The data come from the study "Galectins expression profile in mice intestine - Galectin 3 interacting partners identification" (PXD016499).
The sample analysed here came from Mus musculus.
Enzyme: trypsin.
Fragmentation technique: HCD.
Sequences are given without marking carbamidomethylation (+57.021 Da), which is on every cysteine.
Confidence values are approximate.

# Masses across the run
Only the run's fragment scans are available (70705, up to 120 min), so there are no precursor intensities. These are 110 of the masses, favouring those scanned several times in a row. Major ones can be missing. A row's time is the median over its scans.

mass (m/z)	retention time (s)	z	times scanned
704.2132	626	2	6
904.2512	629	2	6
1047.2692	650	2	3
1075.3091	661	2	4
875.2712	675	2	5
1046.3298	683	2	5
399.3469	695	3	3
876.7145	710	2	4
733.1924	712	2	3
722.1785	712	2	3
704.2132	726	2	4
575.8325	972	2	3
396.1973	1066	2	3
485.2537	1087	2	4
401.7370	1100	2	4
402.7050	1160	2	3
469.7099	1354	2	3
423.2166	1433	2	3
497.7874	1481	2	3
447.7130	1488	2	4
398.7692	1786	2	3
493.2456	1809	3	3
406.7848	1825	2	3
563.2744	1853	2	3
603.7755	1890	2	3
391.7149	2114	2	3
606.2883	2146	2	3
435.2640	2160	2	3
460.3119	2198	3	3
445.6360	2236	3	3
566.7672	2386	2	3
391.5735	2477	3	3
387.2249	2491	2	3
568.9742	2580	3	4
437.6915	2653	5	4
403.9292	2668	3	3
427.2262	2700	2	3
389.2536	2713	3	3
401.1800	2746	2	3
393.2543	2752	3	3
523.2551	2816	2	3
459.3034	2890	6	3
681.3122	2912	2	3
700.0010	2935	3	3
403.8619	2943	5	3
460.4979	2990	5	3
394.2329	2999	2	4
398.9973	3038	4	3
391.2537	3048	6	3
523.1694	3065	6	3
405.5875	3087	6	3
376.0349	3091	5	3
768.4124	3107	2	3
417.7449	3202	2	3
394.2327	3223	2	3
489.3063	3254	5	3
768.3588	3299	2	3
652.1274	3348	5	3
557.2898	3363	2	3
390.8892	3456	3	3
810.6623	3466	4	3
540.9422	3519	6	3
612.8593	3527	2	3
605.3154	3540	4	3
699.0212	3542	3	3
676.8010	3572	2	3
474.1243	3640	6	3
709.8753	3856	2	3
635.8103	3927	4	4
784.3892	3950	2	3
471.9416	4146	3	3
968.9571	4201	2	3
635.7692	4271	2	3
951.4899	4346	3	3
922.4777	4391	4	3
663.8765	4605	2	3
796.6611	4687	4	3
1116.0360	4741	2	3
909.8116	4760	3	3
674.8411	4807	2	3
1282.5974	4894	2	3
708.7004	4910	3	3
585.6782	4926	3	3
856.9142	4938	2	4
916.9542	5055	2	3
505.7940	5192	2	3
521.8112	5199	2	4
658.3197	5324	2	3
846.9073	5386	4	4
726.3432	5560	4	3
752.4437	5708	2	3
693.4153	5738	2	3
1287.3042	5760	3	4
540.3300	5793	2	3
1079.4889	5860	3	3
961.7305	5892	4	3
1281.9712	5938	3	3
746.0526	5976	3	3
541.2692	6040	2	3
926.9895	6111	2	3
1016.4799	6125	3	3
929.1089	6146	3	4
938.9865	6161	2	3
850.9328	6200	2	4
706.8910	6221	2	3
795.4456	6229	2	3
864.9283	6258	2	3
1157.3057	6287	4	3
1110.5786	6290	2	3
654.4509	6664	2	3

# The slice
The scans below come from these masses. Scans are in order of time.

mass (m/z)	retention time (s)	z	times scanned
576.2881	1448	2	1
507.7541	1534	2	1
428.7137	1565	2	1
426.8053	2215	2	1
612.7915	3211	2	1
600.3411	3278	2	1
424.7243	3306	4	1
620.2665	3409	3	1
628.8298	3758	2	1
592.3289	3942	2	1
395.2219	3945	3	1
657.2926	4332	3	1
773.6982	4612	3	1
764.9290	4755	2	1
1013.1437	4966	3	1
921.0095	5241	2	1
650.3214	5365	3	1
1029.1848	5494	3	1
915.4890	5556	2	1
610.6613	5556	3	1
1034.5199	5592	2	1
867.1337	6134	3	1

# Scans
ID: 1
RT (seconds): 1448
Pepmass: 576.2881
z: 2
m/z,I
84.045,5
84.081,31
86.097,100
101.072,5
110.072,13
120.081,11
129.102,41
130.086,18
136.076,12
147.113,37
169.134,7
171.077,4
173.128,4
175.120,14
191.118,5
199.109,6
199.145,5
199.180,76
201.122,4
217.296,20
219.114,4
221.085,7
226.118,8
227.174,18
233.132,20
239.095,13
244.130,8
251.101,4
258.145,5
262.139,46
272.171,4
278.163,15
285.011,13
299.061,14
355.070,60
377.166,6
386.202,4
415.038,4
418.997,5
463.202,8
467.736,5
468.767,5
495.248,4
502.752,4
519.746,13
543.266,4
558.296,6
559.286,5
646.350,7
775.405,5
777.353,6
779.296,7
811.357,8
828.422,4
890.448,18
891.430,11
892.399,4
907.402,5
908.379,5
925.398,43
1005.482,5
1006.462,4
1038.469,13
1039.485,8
Assignments: [(84.081, "Imm-K-NH3"), (86.097, "Imm-L/I"), (129.102, "y1-H2O+"), (130.086, "y1-NH3+"), (136.076, "Imm-Y"), (147.113, "y1+"), (199.180, "a2+"), (227.174, "b2+"), (244.130, "y2-H2O+"), (262.139, "y2+"), (377.166, "y3+"), (463.202, "y7++"), (519.746, "y8++"), (775.405, "b6+"), (811.357, "y6+"), (890.448, "b7+"), (907.402, "y7-H2O+"), (908.379, "y7-NH3+"), (925.398, "y7+"), (1038.469, "y8+")]
Top candidate: IINYRDDDK 99%

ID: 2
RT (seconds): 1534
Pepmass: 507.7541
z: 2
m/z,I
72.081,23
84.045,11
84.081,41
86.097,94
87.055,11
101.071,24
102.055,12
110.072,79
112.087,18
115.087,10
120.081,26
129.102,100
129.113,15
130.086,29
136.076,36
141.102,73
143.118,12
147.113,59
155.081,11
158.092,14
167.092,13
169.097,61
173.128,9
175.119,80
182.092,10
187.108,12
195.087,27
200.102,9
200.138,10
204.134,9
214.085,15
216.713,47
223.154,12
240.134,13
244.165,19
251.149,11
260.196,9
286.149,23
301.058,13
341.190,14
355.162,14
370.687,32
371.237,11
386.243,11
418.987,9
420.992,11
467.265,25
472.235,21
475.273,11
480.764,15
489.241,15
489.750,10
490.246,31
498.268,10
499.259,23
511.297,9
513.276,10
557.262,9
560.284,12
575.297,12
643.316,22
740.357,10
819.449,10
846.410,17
Assignments: [(84.081, "Imm-K-NH3"), (110.072, "Imm-H"), (120.081, "Imm-F"), (129.102, "y1-H2O+"), (130.086, "y1-NH3+"), (141.102, "a2+"), (147.113, "y1+"), (169.097, "b2+"), (187.108, "y2-NH3+"), (204.134, "y2+"), (240.134, "b3+"), (341.190, "y3+"), (355.162, "b4+"), (513.276, "y5+"), (643.316, "y6-NH3+"), (846.410, "y8+")]
Top candidate: [Delta:H(2)C(2)]-AAADFATHGK 65%

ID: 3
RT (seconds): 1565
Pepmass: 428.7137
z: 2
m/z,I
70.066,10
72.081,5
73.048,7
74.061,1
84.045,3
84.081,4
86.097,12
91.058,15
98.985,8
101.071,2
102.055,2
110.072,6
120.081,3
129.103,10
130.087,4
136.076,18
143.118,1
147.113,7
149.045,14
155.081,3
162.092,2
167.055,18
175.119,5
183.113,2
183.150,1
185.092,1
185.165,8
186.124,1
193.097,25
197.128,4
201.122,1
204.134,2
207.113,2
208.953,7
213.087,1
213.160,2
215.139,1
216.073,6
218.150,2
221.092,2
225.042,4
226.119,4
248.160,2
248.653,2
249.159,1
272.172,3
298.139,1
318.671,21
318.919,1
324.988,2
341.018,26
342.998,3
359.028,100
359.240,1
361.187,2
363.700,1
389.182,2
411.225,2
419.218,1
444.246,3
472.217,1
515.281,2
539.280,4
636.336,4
Assignments: [(70.066, "Imm-P"), (74.061, "Imm-T"), (84.081, "Imm-K-NH3"), (129.103, "y1-H2O+"), (130.087, "y1-NH3+"), (136.076, "Imm-Y"), (147.113, "y1+"), (193.097, "a2+"), (221.092, "b2+"), (226.119, "int. PGA"), (248.160, "y2+"), (318.671, "y6++"), (389.182, "int. YPGA"), (411.225, "y3+"), (539.280, "y5+"), (636.336, "y6+")]
Top candidate: GYPGAYTK 98%

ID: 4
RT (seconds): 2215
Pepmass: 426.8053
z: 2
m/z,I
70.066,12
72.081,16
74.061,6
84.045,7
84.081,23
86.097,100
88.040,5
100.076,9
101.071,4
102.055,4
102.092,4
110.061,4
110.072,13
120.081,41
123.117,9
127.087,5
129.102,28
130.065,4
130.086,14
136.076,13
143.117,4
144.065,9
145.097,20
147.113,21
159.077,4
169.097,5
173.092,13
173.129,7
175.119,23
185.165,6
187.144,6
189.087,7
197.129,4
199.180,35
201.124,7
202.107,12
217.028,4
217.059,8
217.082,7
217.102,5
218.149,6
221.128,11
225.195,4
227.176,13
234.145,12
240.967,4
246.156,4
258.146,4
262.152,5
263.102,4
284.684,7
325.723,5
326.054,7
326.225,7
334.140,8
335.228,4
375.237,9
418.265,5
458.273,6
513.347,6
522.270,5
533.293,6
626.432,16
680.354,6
Assignments: [(70.066, "Imm-P"), (84.081, "Imm-K-NH3"), (86.097, "Imm-L/I"), (129.102, "y1-H2O+"), (130.086, "y1-NH3+"), (147.113, "y1+"), (199.180, "a2+"), (227.176, "b2+"), (513.347, "y4+"), (626.432, "y5+")]
Top candidate: LLLPRIK 50%

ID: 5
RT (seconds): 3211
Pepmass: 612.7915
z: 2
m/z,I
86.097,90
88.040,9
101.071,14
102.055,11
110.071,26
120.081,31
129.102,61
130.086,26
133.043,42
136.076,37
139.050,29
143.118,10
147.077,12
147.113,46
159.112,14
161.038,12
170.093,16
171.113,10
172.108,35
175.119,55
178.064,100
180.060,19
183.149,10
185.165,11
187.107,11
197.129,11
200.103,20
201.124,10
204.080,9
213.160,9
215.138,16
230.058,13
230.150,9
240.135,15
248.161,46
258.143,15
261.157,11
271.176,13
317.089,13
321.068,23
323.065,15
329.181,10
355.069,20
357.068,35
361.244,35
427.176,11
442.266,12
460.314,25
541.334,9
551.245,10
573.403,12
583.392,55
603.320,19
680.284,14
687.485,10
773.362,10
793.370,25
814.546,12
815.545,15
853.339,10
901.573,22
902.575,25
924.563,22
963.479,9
Assignments: [(86.097, "Imm-L/I"), (88.040, "Imm-D"), (102.055, "Imm-E"), (129.102, "y1-H2O+"), (130.086, "y1-NH3+"), (147.077, "a2+"), (147.113, "y1+"), (551.245, "y4+"), (680.284, "y5+"), (793.370, "y6+"), (963.479, "y8+")]
Top candidate: SSSGLLEW[Oxidation]DSK 70%

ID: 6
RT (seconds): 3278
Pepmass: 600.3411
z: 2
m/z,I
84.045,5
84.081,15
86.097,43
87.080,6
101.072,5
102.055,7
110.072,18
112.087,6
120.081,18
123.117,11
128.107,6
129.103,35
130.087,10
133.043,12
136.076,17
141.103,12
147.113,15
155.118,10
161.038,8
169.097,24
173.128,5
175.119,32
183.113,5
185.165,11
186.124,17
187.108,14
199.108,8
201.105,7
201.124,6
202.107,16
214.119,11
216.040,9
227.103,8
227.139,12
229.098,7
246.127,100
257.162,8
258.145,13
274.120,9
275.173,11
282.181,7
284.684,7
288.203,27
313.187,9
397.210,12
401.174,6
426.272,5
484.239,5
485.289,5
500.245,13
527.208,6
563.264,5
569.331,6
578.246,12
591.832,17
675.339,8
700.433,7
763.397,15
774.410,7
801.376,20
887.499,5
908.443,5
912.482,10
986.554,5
Assignments: [(84.045, "Imm-E-H2O"), (86.097, "Imm-L/I"), (102.055, "Imm-E"), (112.087, "Imm-R-NH3"), (175.119, "y1+"), (288.203, "y2+"), (500.245, "b4+"), (591.832, "p-NH3++"), (700.433, "y6+"), (912.482, "b8+")]
Top candidate: RVEDVIAELR 65% / LAQILQNGSQK 15%

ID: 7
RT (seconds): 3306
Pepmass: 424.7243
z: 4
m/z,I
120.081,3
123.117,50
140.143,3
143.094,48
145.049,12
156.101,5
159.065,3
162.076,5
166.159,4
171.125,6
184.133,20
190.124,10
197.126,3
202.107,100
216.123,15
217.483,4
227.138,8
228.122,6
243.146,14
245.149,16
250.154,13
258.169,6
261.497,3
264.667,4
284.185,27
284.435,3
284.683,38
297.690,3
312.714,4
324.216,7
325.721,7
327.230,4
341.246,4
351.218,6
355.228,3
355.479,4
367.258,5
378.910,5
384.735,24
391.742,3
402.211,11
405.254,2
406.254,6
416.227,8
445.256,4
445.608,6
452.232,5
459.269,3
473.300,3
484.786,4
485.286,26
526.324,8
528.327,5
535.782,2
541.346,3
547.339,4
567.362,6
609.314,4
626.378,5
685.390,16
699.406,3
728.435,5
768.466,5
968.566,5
Assignments: [(120.081, "Imm-F"), (452.232, "y10+++"), (535.782, "y8++"), (547.339, "y4+"), (609.314, "y9++")]
Top candidate: ELVHFAWEHFKPR 90%

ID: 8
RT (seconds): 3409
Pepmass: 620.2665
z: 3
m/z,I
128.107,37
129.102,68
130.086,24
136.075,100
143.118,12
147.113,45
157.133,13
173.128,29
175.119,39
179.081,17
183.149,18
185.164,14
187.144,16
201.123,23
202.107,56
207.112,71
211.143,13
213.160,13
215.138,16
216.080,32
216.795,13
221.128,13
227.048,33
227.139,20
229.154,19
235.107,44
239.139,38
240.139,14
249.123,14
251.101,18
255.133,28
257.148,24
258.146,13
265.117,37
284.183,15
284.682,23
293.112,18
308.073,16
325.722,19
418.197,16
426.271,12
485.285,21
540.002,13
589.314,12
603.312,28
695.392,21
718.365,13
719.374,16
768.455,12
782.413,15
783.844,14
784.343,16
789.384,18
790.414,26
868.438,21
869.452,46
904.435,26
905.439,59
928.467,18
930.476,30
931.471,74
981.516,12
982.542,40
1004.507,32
Assignments: [(129.102, "y1-H2O+"), (130.086, "y1-NH3+"), (136.075, "Imm-Y"), (147.113, "y1+"), (265.117, "a2+"), (293.112, "b2+"), (783.844, "y12++"), (784.343, "y12++ 13C")]
Top candidate: YEFESEKNYDEFMK 60%

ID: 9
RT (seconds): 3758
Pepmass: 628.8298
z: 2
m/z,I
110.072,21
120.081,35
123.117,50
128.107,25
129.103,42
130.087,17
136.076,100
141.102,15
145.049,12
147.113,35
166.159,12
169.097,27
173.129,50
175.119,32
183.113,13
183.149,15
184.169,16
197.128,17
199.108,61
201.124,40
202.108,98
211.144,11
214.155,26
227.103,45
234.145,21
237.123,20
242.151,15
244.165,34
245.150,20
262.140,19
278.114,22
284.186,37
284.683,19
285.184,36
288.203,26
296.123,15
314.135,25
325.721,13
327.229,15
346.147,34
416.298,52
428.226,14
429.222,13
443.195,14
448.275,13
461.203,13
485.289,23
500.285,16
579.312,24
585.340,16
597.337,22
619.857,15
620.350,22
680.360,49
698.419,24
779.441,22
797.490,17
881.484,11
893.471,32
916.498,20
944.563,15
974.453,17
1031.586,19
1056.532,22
Assignments: [(120.081, "Imm-F"), (129.103, "y1-H2O+"), (130.087, "y1-NH3+"), (136.076, "Imm-Y"), (147.113, "y1+"), (173.129, "a2+"), (183.113, "b2-H2O+"), (201.124, "b2+"), (262.140, "y2+"), (461.203, "b4-NH3+"), (579.312, "y5+"), (680.360, "y6+"), (893.471, "y8+"), (1056.532, "y9+")]
Top candidate: VTYNVTGFIDK 99%

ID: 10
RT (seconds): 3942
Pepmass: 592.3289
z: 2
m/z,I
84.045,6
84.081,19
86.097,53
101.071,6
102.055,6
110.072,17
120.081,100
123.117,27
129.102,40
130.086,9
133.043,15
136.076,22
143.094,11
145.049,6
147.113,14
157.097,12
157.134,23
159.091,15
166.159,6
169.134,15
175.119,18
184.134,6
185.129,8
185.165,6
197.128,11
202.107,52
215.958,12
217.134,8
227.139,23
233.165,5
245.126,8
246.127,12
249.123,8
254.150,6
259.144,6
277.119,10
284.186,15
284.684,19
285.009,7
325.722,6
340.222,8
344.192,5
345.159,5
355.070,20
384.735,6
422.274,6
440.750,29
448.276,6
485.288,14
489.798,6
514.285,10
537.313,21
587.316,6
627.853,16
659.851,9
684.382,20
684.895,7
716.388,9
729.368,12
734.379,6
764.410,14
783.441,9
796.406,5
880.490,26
Assignments: [(84.081, "Imm-K-NH3"), (120.081, "Imm-F"), (129.102, "a2+"), (130.086, "y1-NH3+"), (147.113, "y1+"), (157.097, "b2+"), (422.274, "y3+"), (440.750, "y7++"), (514.285, "y8++"), (587.316, "int. PVFDK"), (783.441, "y6+"), (880.490, "y7+")]
Top candidate: GVFPVFDKFK 99%

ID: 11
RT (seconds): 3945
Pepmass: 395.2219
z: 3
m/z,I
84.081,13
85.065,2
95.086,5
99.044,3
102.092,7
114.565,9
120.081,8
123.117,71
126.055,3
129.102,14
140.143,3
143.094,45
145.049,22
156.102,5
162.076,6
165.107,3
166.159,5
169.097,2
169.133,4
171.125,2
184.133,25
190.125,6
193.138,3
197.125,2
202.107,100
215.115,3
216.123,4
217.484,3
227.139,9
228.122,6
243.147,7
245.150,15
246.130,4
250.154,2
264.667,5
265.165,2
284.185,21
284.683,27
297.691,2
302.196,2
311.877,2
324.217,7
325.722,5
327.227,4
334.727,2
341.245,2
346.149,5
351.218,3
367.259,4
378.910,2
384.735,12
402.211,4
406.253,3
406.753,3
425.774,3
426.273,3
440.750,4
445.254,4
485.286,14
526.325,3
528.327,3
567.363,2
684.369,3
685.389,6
Assignments: [(84.081, "Imm-K-NH3"), (120.081, "Imm-F"), (129.102, "a2+"), (440.750, "y7++"), (684.369, "y5+")]
Top candidate: GVFPVFDKFK 60%

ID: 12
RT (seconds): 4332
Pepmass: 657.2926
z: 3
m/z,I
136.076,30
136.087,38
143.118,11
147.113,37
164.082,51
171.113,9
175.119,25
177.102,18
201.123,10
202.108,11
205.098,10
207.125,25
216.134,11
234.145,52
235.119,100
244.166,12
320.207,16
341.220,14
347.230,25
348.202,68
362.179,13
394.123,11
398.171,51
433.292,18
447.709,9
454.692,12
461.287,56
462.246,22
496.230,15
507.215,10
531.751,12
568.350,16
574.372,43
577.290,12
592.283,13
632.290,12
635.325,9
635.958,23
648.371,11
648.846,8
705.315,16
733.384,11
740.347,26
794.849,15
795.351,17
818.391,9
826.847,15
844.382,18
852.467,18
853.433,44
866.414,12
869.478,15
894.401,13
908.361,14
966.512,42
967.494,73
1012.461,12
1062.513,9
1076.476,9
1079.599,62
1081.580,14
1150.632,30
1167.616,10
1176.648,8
Assignments: [(175.119, "y1+"), (177.102, "a2+"), (205.098, "b2+"), (454.692, "y8++"), (635.958, "p-CH4SO+++"), (794.849, "y16-CH4SO++"), (795.351, "y16-CH4SO++ 13C"), (826.847, "y16++"), (844.382, "y8-CH4SO+"), (866.414, "a9+"), (894.401, "b9+"), (1076.476, "y10+")]
Top candidate: GFIGPGIDVPAPDM[Oxidation]STGER + a calcium ion in place of two protons (+37.947 Da) (site open) 40%

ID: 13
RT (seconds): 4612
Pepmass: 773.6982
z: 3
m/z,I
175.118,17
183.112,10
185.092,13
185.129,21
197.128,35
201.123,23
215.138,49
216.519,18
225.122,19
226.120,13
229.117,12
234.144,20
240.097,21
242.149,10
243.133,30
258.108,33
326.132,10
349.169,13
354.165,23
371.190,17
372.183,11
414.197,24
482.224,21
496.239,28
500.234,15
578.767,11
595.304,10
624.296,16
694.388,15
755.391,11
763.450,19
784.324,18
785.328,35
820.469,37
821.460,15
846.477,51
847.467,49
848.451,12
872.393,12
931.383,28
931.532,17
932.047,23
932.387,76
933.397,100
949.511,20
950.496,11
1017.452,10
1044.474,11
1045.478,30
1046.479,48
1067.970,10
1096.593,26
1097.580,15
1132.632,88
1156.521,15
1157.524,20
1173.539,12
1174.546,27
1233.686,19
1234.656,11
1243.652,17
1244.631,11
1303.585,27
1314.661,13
Assignments: [(185.129, "b2+"), (763.450, "y6+"), (820.469, "y7+"), (949.511, "y8+"), (1017.452, "y18++"), (1067.970, "y19++"), (1096.593, "y9+"), (1243.652, "y10+")]
Top candidate: LATGSDDNCAAFFEGPPFKFK 90%

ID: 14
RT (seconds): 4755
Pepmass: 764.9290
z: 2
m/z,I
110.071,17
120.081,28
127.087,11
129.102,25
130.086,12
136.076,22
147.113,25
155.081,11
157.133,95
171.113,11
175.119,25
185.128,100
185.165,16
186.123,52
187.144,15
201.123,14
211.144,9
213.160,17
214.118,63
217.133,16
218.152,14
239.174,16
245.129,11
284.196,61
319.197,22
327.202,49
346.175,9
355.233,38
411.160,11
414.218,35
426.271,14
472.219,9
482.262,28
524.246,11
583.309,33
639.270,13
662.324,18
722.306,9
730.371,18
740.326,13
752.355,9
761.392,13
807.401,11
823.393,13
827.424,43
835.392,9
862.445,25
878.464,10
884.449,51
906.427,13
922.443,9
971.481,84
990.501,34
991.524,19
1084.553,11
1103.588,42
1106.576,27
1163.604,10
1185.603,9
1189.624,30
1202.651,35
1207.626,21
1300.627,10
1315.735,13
Assignments: [(175.119, "y1+"), (186.123, "a2+"), (214.118, "b2+"), (327.202, "b3+"), (426.271, "b4+"), (662.324, "y5+"), (761.392, "y6+"), (862.445, "y7+"), (990.501, "y8+"), (1103.588, "y9+"), (1202.651, "y10+"), (1315.735, "y11+")]
Top candidate: NVIVLQTVMQEVR 99%
Another precursor seems to contribute: ALVAIGTHDLDTLSGPFTYTAK/3 at m/z 764.40, with y1+ 147.113, b2+ 185.128, y2+ 218.152, b3+ 284.196, y3+ 319.197, b4+ 355.233, y4+ 482.262, y5+ 583.309, y6+ 730.371, y7+ 827.424, y8+ 884.449, y9+ 971.481, b11+ 1106.576, b12+ 1207.626

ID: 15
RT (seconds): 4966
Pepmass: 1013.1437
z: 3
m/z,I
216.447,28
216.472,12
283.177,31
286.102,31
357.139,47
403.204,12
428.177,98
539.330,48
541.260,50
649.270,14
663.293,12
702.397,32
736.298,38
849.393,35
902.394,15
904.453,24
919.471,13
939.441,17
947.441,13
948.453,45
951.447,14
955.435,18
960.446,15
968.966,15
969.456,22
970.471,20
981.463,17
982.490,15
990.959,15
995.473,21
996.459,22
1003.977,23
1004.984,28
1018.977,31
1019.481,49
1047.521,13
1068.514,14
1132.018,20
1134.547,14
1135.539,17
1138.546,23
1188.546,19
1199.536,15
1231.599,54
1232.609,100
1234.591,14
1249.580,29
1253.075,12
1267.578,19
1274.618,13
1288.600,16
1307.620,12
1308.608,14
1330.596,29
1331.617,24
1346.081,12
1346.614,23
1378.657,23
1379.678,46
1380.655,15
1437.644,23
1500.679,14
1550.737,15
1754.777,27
Assignments: [(283.177, "int. PGK"), (286.102, "b3+"), (357.139, "b4+"), (428.177, "b5+"), (539.330, "y5+"), (541.260, "b6+"), (702.397, "y6+"), (902.394, "b9+"), (904.453, "y8+"), (1018.977, "y18++"), (1019.481, "y18++ 13C"), (1068.514, "y19++"), (1138.546, "y10+"), (1199.536, "y21++"), (1249.580, "y11-H2O+"), (1267.578, "y11+"), (1380.655, "b14+"), (1754.777, "y15+")]
Top candidate: [Delta:H(2)C(2)]-SGDAAIVDM[Oxidation]VPGKPMCVESFSDYPPLGR 90%

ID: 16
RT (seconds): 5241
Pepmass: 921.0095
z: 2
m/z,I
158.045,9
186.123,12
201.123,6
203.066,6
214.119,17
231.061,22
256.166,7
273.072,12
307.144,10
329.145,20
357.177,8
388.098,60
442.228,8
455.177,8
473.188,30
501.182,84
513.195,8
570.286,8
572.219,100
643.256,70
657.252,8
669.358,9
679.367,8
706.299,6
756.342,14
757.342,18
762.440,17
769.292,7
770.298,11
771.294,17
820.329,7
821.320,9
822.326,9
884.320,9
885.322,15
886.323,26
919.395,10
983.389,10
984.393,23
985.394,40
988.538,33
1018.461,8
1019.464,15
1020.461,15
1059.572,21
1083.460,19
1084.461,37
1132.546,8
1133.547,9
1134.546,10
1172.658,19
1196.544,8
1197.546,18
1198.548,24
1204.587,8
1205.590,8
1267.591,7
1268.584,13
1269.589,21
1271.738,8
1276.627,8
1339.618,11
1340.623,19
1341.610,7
Assignments: [(186.123, "a2+"), (214.119, "b2+"), (329.145, "b3+"), (442.228, "b4+"), (570.286, "b5+"), (669.358, "b6+"), (762.440, "y6+"), (988.538, "y8+"), (1059.572, "y9+"), (1172.658, "y10+")]
Top candidate: NVDLQVLAPEPELLYK 99%

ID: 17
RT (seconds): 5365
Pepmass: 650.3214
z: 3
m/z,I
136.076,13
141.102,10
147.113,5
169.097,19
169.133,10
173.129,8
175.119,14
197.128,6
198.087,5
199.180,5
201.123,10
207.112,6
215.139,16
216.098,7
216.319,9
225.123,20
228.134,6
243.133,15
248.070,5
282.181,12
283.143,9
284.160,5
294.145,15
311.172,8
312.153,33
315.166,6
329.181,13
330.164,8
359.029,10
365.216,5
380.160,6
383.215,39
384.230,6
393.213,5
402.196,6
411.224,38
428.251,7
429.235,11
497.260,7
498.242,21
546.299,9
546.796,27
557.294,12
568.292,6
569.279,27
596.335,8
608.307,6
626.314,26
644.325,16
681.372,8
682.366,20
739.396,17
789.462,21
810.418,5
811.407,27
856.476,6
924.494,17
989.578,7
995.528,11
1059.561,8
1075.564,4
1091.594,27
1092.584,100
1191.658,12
Assignments: [(147.113, "y1+"), (248.070, "b2+"), (365.216, "y3+"), (644.325, "p-H2O+++"), (1059.561, "y9+")]
Top candidate: SCETDALINFFAKSAFK 90%

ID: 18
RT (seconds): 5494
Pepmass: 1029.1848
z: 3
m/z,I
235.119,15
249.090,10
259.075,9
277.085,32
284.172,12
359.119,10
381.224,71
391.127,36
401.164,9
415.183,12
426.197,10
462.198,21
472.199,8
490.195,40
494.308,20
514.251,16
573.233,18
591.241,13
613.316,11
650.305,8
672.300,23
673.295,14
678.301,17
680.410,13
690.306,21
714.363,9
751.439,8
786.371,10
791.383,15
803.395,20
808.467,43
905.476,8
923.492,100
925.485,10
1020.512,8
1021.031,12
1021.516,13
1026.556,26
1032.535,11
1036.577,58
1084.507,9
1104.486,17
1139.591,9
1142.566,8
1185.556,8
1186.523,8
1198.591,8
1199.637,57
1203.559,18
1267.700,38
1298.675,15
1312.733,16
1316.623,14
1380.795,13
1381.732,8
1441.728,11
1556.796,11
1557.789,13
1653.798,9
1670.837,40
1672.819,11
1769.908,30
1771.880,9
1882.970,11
Assignments: [(235.119, "int. PH"), (249.090, "a2+"), (259.075, "b2-H2O+"), (277.085, "b2+"), (284.172, "y2+"), (359.119, "int. NDE"), (381.224, "y3+"), (391.127, "b3+"), (401.164, "int. GEDV"), (415.183, "int. LGED"), (426.197, "b4-CH4SO+"), (462.198, "a4+"), (472.199, "int. NDEL"), (490.195, "b4+"), (494.308, "y4+"), (573.233, "b5-H2O+"), (591.241, "b5+"), (672.300, "b6-H2O+"), (680.410, "y6+"), (690.306, "b6+"), (751.439, "y7+"), (786.371, "b7-NH3+"), (803.395, "b7+"), (808.467, "y8+"), (905.476, "y9-H2O+"), (923.492, "y9+"), (1036.577, "y10+"), (1104.486, "b10+"), (1185.556, "b11-H2O+"), (1186.523, "b11-NH3+"), (1199.637, "y11+"), (1203.559, "b11+"), (1298.675, "y24++"), (1312.733, "y12+"), (1316.623, "b12+"), (1556.796, "y14+"), (1557.789, "y14+ 13C"), (1653.798, "y15-NH3+"), (1670.837, "y15+"), (1769.908, "y16+"), (1882.970, "y17+")]
Top candidate: M[Oxidation]ENVTVLGEDVIVNDELYLN[Deamidated]GASVLPHK 99%

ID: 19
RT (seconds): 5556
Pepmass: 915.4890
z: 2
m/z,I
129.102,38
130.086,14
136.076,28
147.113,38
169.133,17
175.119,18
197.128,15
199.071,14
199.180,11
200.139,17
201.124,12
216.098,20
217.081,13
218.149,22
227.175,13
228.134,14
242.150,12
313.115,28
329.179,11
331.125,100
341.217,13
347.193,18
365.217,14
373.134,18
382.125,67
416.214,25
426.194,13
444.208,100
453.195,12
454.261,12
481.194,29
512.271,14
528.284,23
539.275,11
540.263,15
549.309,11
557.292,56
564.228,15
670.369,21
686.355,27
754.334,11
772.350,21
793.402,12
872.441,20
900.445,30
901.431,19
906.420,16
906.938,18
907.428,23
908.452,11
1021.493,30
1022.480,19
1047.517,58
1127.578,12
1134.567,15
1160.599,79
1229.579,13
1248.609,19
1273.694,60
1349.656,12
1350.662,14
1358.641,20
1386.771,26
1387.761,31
Assignments: [(129.102, "y1-H2O+"), (130.086, "y1-NH3+"), (136.076, "Imm-Y"), (147.113, "y1+"), (199.071, "b2-H2O+"), (199.180, "int. LL-CO"), (200.139, "y2-H2O+"), (201.124, "y2-NH3+"), (216.098, "int. TN"), (217.081, "b2+"), (218.149, "y2+"), (227.175, "int. LL"), (228.134, "int. NL"), (313.115, "b3-H2O+"), (329.179, "int. TNL"), (331.125, "b3+"), (341.217, "int. NLL"), (365.217, "y3+"), (416.214, "a4+"), (426.194, "b4-H2O+"), (444.208, "b4+"), (528.284, "y4+"), (539.275, "b5-H2O+"), (540.263, "b5-NH3+"), (557.292, "b5+"), (670.369, "b6+"), (754.334, "y6-H2O+"), (772.350, "y6+"), (900.445, "y7+"), (1047.517, "y8+"), (1160.599, "y9+"), (1273.694, "y10+"), (1386.771, "y11+")]
Top candidate: DTNLLILFKEDYFAK 99%

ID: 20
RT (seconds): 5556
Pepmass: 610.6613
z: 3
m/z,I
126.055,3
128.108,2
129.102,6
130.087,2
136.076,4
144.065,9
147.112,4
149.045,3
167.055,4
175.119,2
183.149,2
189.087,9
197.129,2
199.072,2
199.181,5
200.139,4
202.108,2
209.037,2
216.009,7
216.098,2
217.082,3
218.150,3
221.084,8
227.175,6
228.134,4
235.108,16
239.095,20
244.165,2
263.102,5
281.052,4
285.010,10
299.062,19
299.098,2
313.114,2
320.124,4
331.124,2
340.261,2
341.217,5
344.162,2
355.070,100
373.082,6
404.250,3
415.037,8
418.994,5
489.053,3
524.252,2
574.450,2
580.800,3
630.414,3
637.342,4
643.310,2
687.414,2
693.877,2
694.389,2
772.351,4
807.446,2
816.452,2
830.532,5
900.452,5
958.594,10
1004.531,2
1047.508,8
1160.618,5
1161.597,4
Same neutral mass as scan 19, at another charge and at about the same time. Recurring here: that scan's b2+, b3+, y1+, y2+, y6+, y7+ and y8+.
Assignments: [(129.102, "y1-H2O+"), (130.087, "y1-NH3+"), (136.076, "Imm-Y"), (147.112, "y1+"), (189.087, "a2+"), (199.072, "b2-H2O+"), (200.139, "y2-H2O+"), (217.082, "b2+"), (218.150, "y2+"), (313.114, "b3-H2O+"), (331.124, "b3+"), (524.252, "y8++"), (580.800, "y9++"), (637.342, "y10++"), (643.310, "y5+"), (693.877, "y11++"), (772.351, "y6+"), (807.446, "y13++"), (900.452, "y7+"), (1047.508, "y8+")]
Top candidate: DTNLLILFKEDYFAK 99%
Another precursor seems to contribute: DFGASLLLSGLK/2 at m/z 610.85, with b2+ 263.102, b3+ 320.124, y4+ 404.250, y6+ 630.414, y8+ 830.532, y10+ 958.594

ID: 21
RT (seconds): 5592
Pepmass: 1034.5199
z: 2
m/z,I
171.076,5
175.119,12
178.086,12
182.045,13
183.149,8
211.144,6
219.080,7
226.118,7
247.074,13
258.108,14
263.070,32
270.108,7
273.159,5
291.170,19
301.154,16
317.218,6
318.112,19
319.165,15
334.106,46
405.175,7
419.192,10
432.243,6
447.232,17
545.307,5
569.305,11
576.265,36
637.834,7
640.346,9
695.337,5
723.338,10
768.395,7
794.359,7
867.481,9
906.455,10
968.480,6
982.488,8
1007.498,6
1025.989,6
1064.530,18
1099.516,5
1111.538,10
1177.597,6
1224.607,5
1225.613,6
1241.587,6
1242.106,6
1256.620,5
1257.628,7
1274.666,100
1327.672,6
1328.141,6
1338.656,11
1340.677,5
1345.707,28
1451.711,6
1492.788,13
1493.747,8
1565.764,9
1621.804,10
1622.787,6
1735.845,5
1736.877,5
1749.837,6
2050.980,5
Assignments: [(175.119, "y1+"), (178.086, "a1+"), (183.149, "int. PL-CO"), (211.144, "int. PL"), (258.108, "int. QE"), (291.170, "a2+"), (301.154, "b2-H2O+"), (319.165, "b2+"), (405.175, "int. QEF"), (447.232, "b3+"), (576.265, "b4+"), (637.834, "y12++"), (695.337, "a5+"), (723.338, "b5+"), (794.359, "b6+"), (906.455, "y8+"), (1007.498, "y9+"), (1025.989, "p-NH3++"), (1064.530, "y10+"), (1177.597, "y11+"), (1257.628, "y12-NH3+"), (1274.666, "y12+"), (1327.672, "y13-H2O+"), (1345.707, "y13+"), (1492.788, "y14+"), (1621.804, "y15+"), (1749.837, "y16+")]
Top candidate: [Acetyl]-YLQEFAPLGTGGGLYHFR 90%

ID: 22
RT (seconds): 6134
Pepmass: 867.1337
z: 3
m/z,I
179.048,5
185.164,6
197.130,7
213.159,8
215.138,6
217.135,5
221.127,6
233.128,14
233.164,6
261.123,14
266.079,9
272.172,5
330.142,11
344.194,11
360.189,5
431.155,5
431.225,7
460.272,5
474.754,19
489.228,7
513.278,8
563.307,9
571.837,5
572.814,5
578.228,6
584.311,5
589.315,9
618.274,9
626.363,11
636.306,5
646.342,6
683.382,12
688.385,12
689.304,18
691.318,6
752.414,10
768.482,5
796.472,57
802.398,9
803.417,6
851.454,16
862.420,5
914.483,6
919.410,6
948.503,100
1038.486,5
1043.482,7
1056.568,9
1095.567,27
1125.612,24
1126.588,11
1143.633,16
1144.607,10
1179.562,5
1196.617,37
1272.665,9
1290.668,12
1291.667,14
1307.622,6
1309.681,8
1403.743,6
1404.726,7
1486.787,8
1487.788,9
Assignments: [(185.164, "a2+"), (197.130, "int. LT-H2O"), (213.159, "b2+"), (215.138, "int. LT"), (233.128, "int. PY-CO"), (261.123, "int. PY"), (360.189, "int. PYV"), (431.225, "int. GLPY"), (460.272, "y4+"), (474.754, "y8++"), (513.278, "b4+"), (563.307, "b10-H2O++"), (589.315, "y5+"), (618.274, "int. PYVEE"), (626.363, "b5+"), (646.342, "y11-H2O++"), (683.382, "b6+"), (688.385, "y6+"), (796.472, "b7+"), (851.454, "y7+"), (948.503, "y8+"), (1056.568, "b9+"), (1095.567, "y9+"), (1125.612, "b10-H2O+"), (1143.633, "b10+"), (1196.617, "y10+"), (1272.665, "b11-H2O+"), (1290.668, "b11+"), (1291.667, "b11+ 13C"), (1309.681, "y11+"), (1486.787, "b13-H2O+"), (1487.788, "b13-H2O+ 13C")]
Top candidate: LVYHLGLPYSFLTFPYVEEAIK 99%

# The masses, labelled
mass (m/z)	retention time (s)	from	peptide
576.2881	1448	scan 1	IINYRDDDK
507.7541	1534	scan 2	[Delta:H(2)C(2)]-AAADFATHGK (uncertain)
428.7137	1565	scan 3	GYPGAYTK
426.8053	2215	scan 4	LLLPRIK (only a guess)
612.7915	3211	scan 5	SSSGLLEW[Oxidation]DSK (uncertain)
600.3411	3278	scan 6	RVEDVIAELR (uncertain)
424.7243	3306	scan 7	ELVHFAWEHFKPR
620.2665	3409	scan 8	YEFESEKNYDEFMK (uncertain)
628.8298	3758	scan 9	VTYNVTGFIDK
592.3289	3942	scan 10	GVFPVFDKFK
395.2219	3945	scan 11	GVFPVFDKFK (uncertain)
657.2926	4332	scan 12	GFIGPGIDVPAPDM[Oxidation]STGER and a calcium ion in place of two protons (+37.947 Da), position not fixed by the fragments (only a guess)
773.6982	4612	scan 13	LATGSDDNCAAFFEGPPFKFK
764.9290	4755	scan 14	NVIVLQTVMQEVR
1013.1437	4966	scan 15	[Delta:H(2)C(2)]-SGDAAIVDM[Oxidation]VPGKPMCVESFSDYPPLGR
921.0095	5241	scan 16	NVDLQVLAPEPELLYK
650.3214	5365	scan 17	SCETDALINFFAKSAFK
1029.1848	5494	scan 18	M[Oxidation]ENVTVLGEDVIVNDELYLN[Deamidated]GASVLPHK
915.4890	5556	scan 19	DTNLLILFKEDYFAK
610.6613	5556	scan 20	DTNLLILFKEDYFAK
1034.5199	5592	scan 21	[Acetyl]-YLQEFAPLGTGGGLYHFR
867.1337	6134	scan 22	LVYHLGLPYSFLTFPYVEEAIK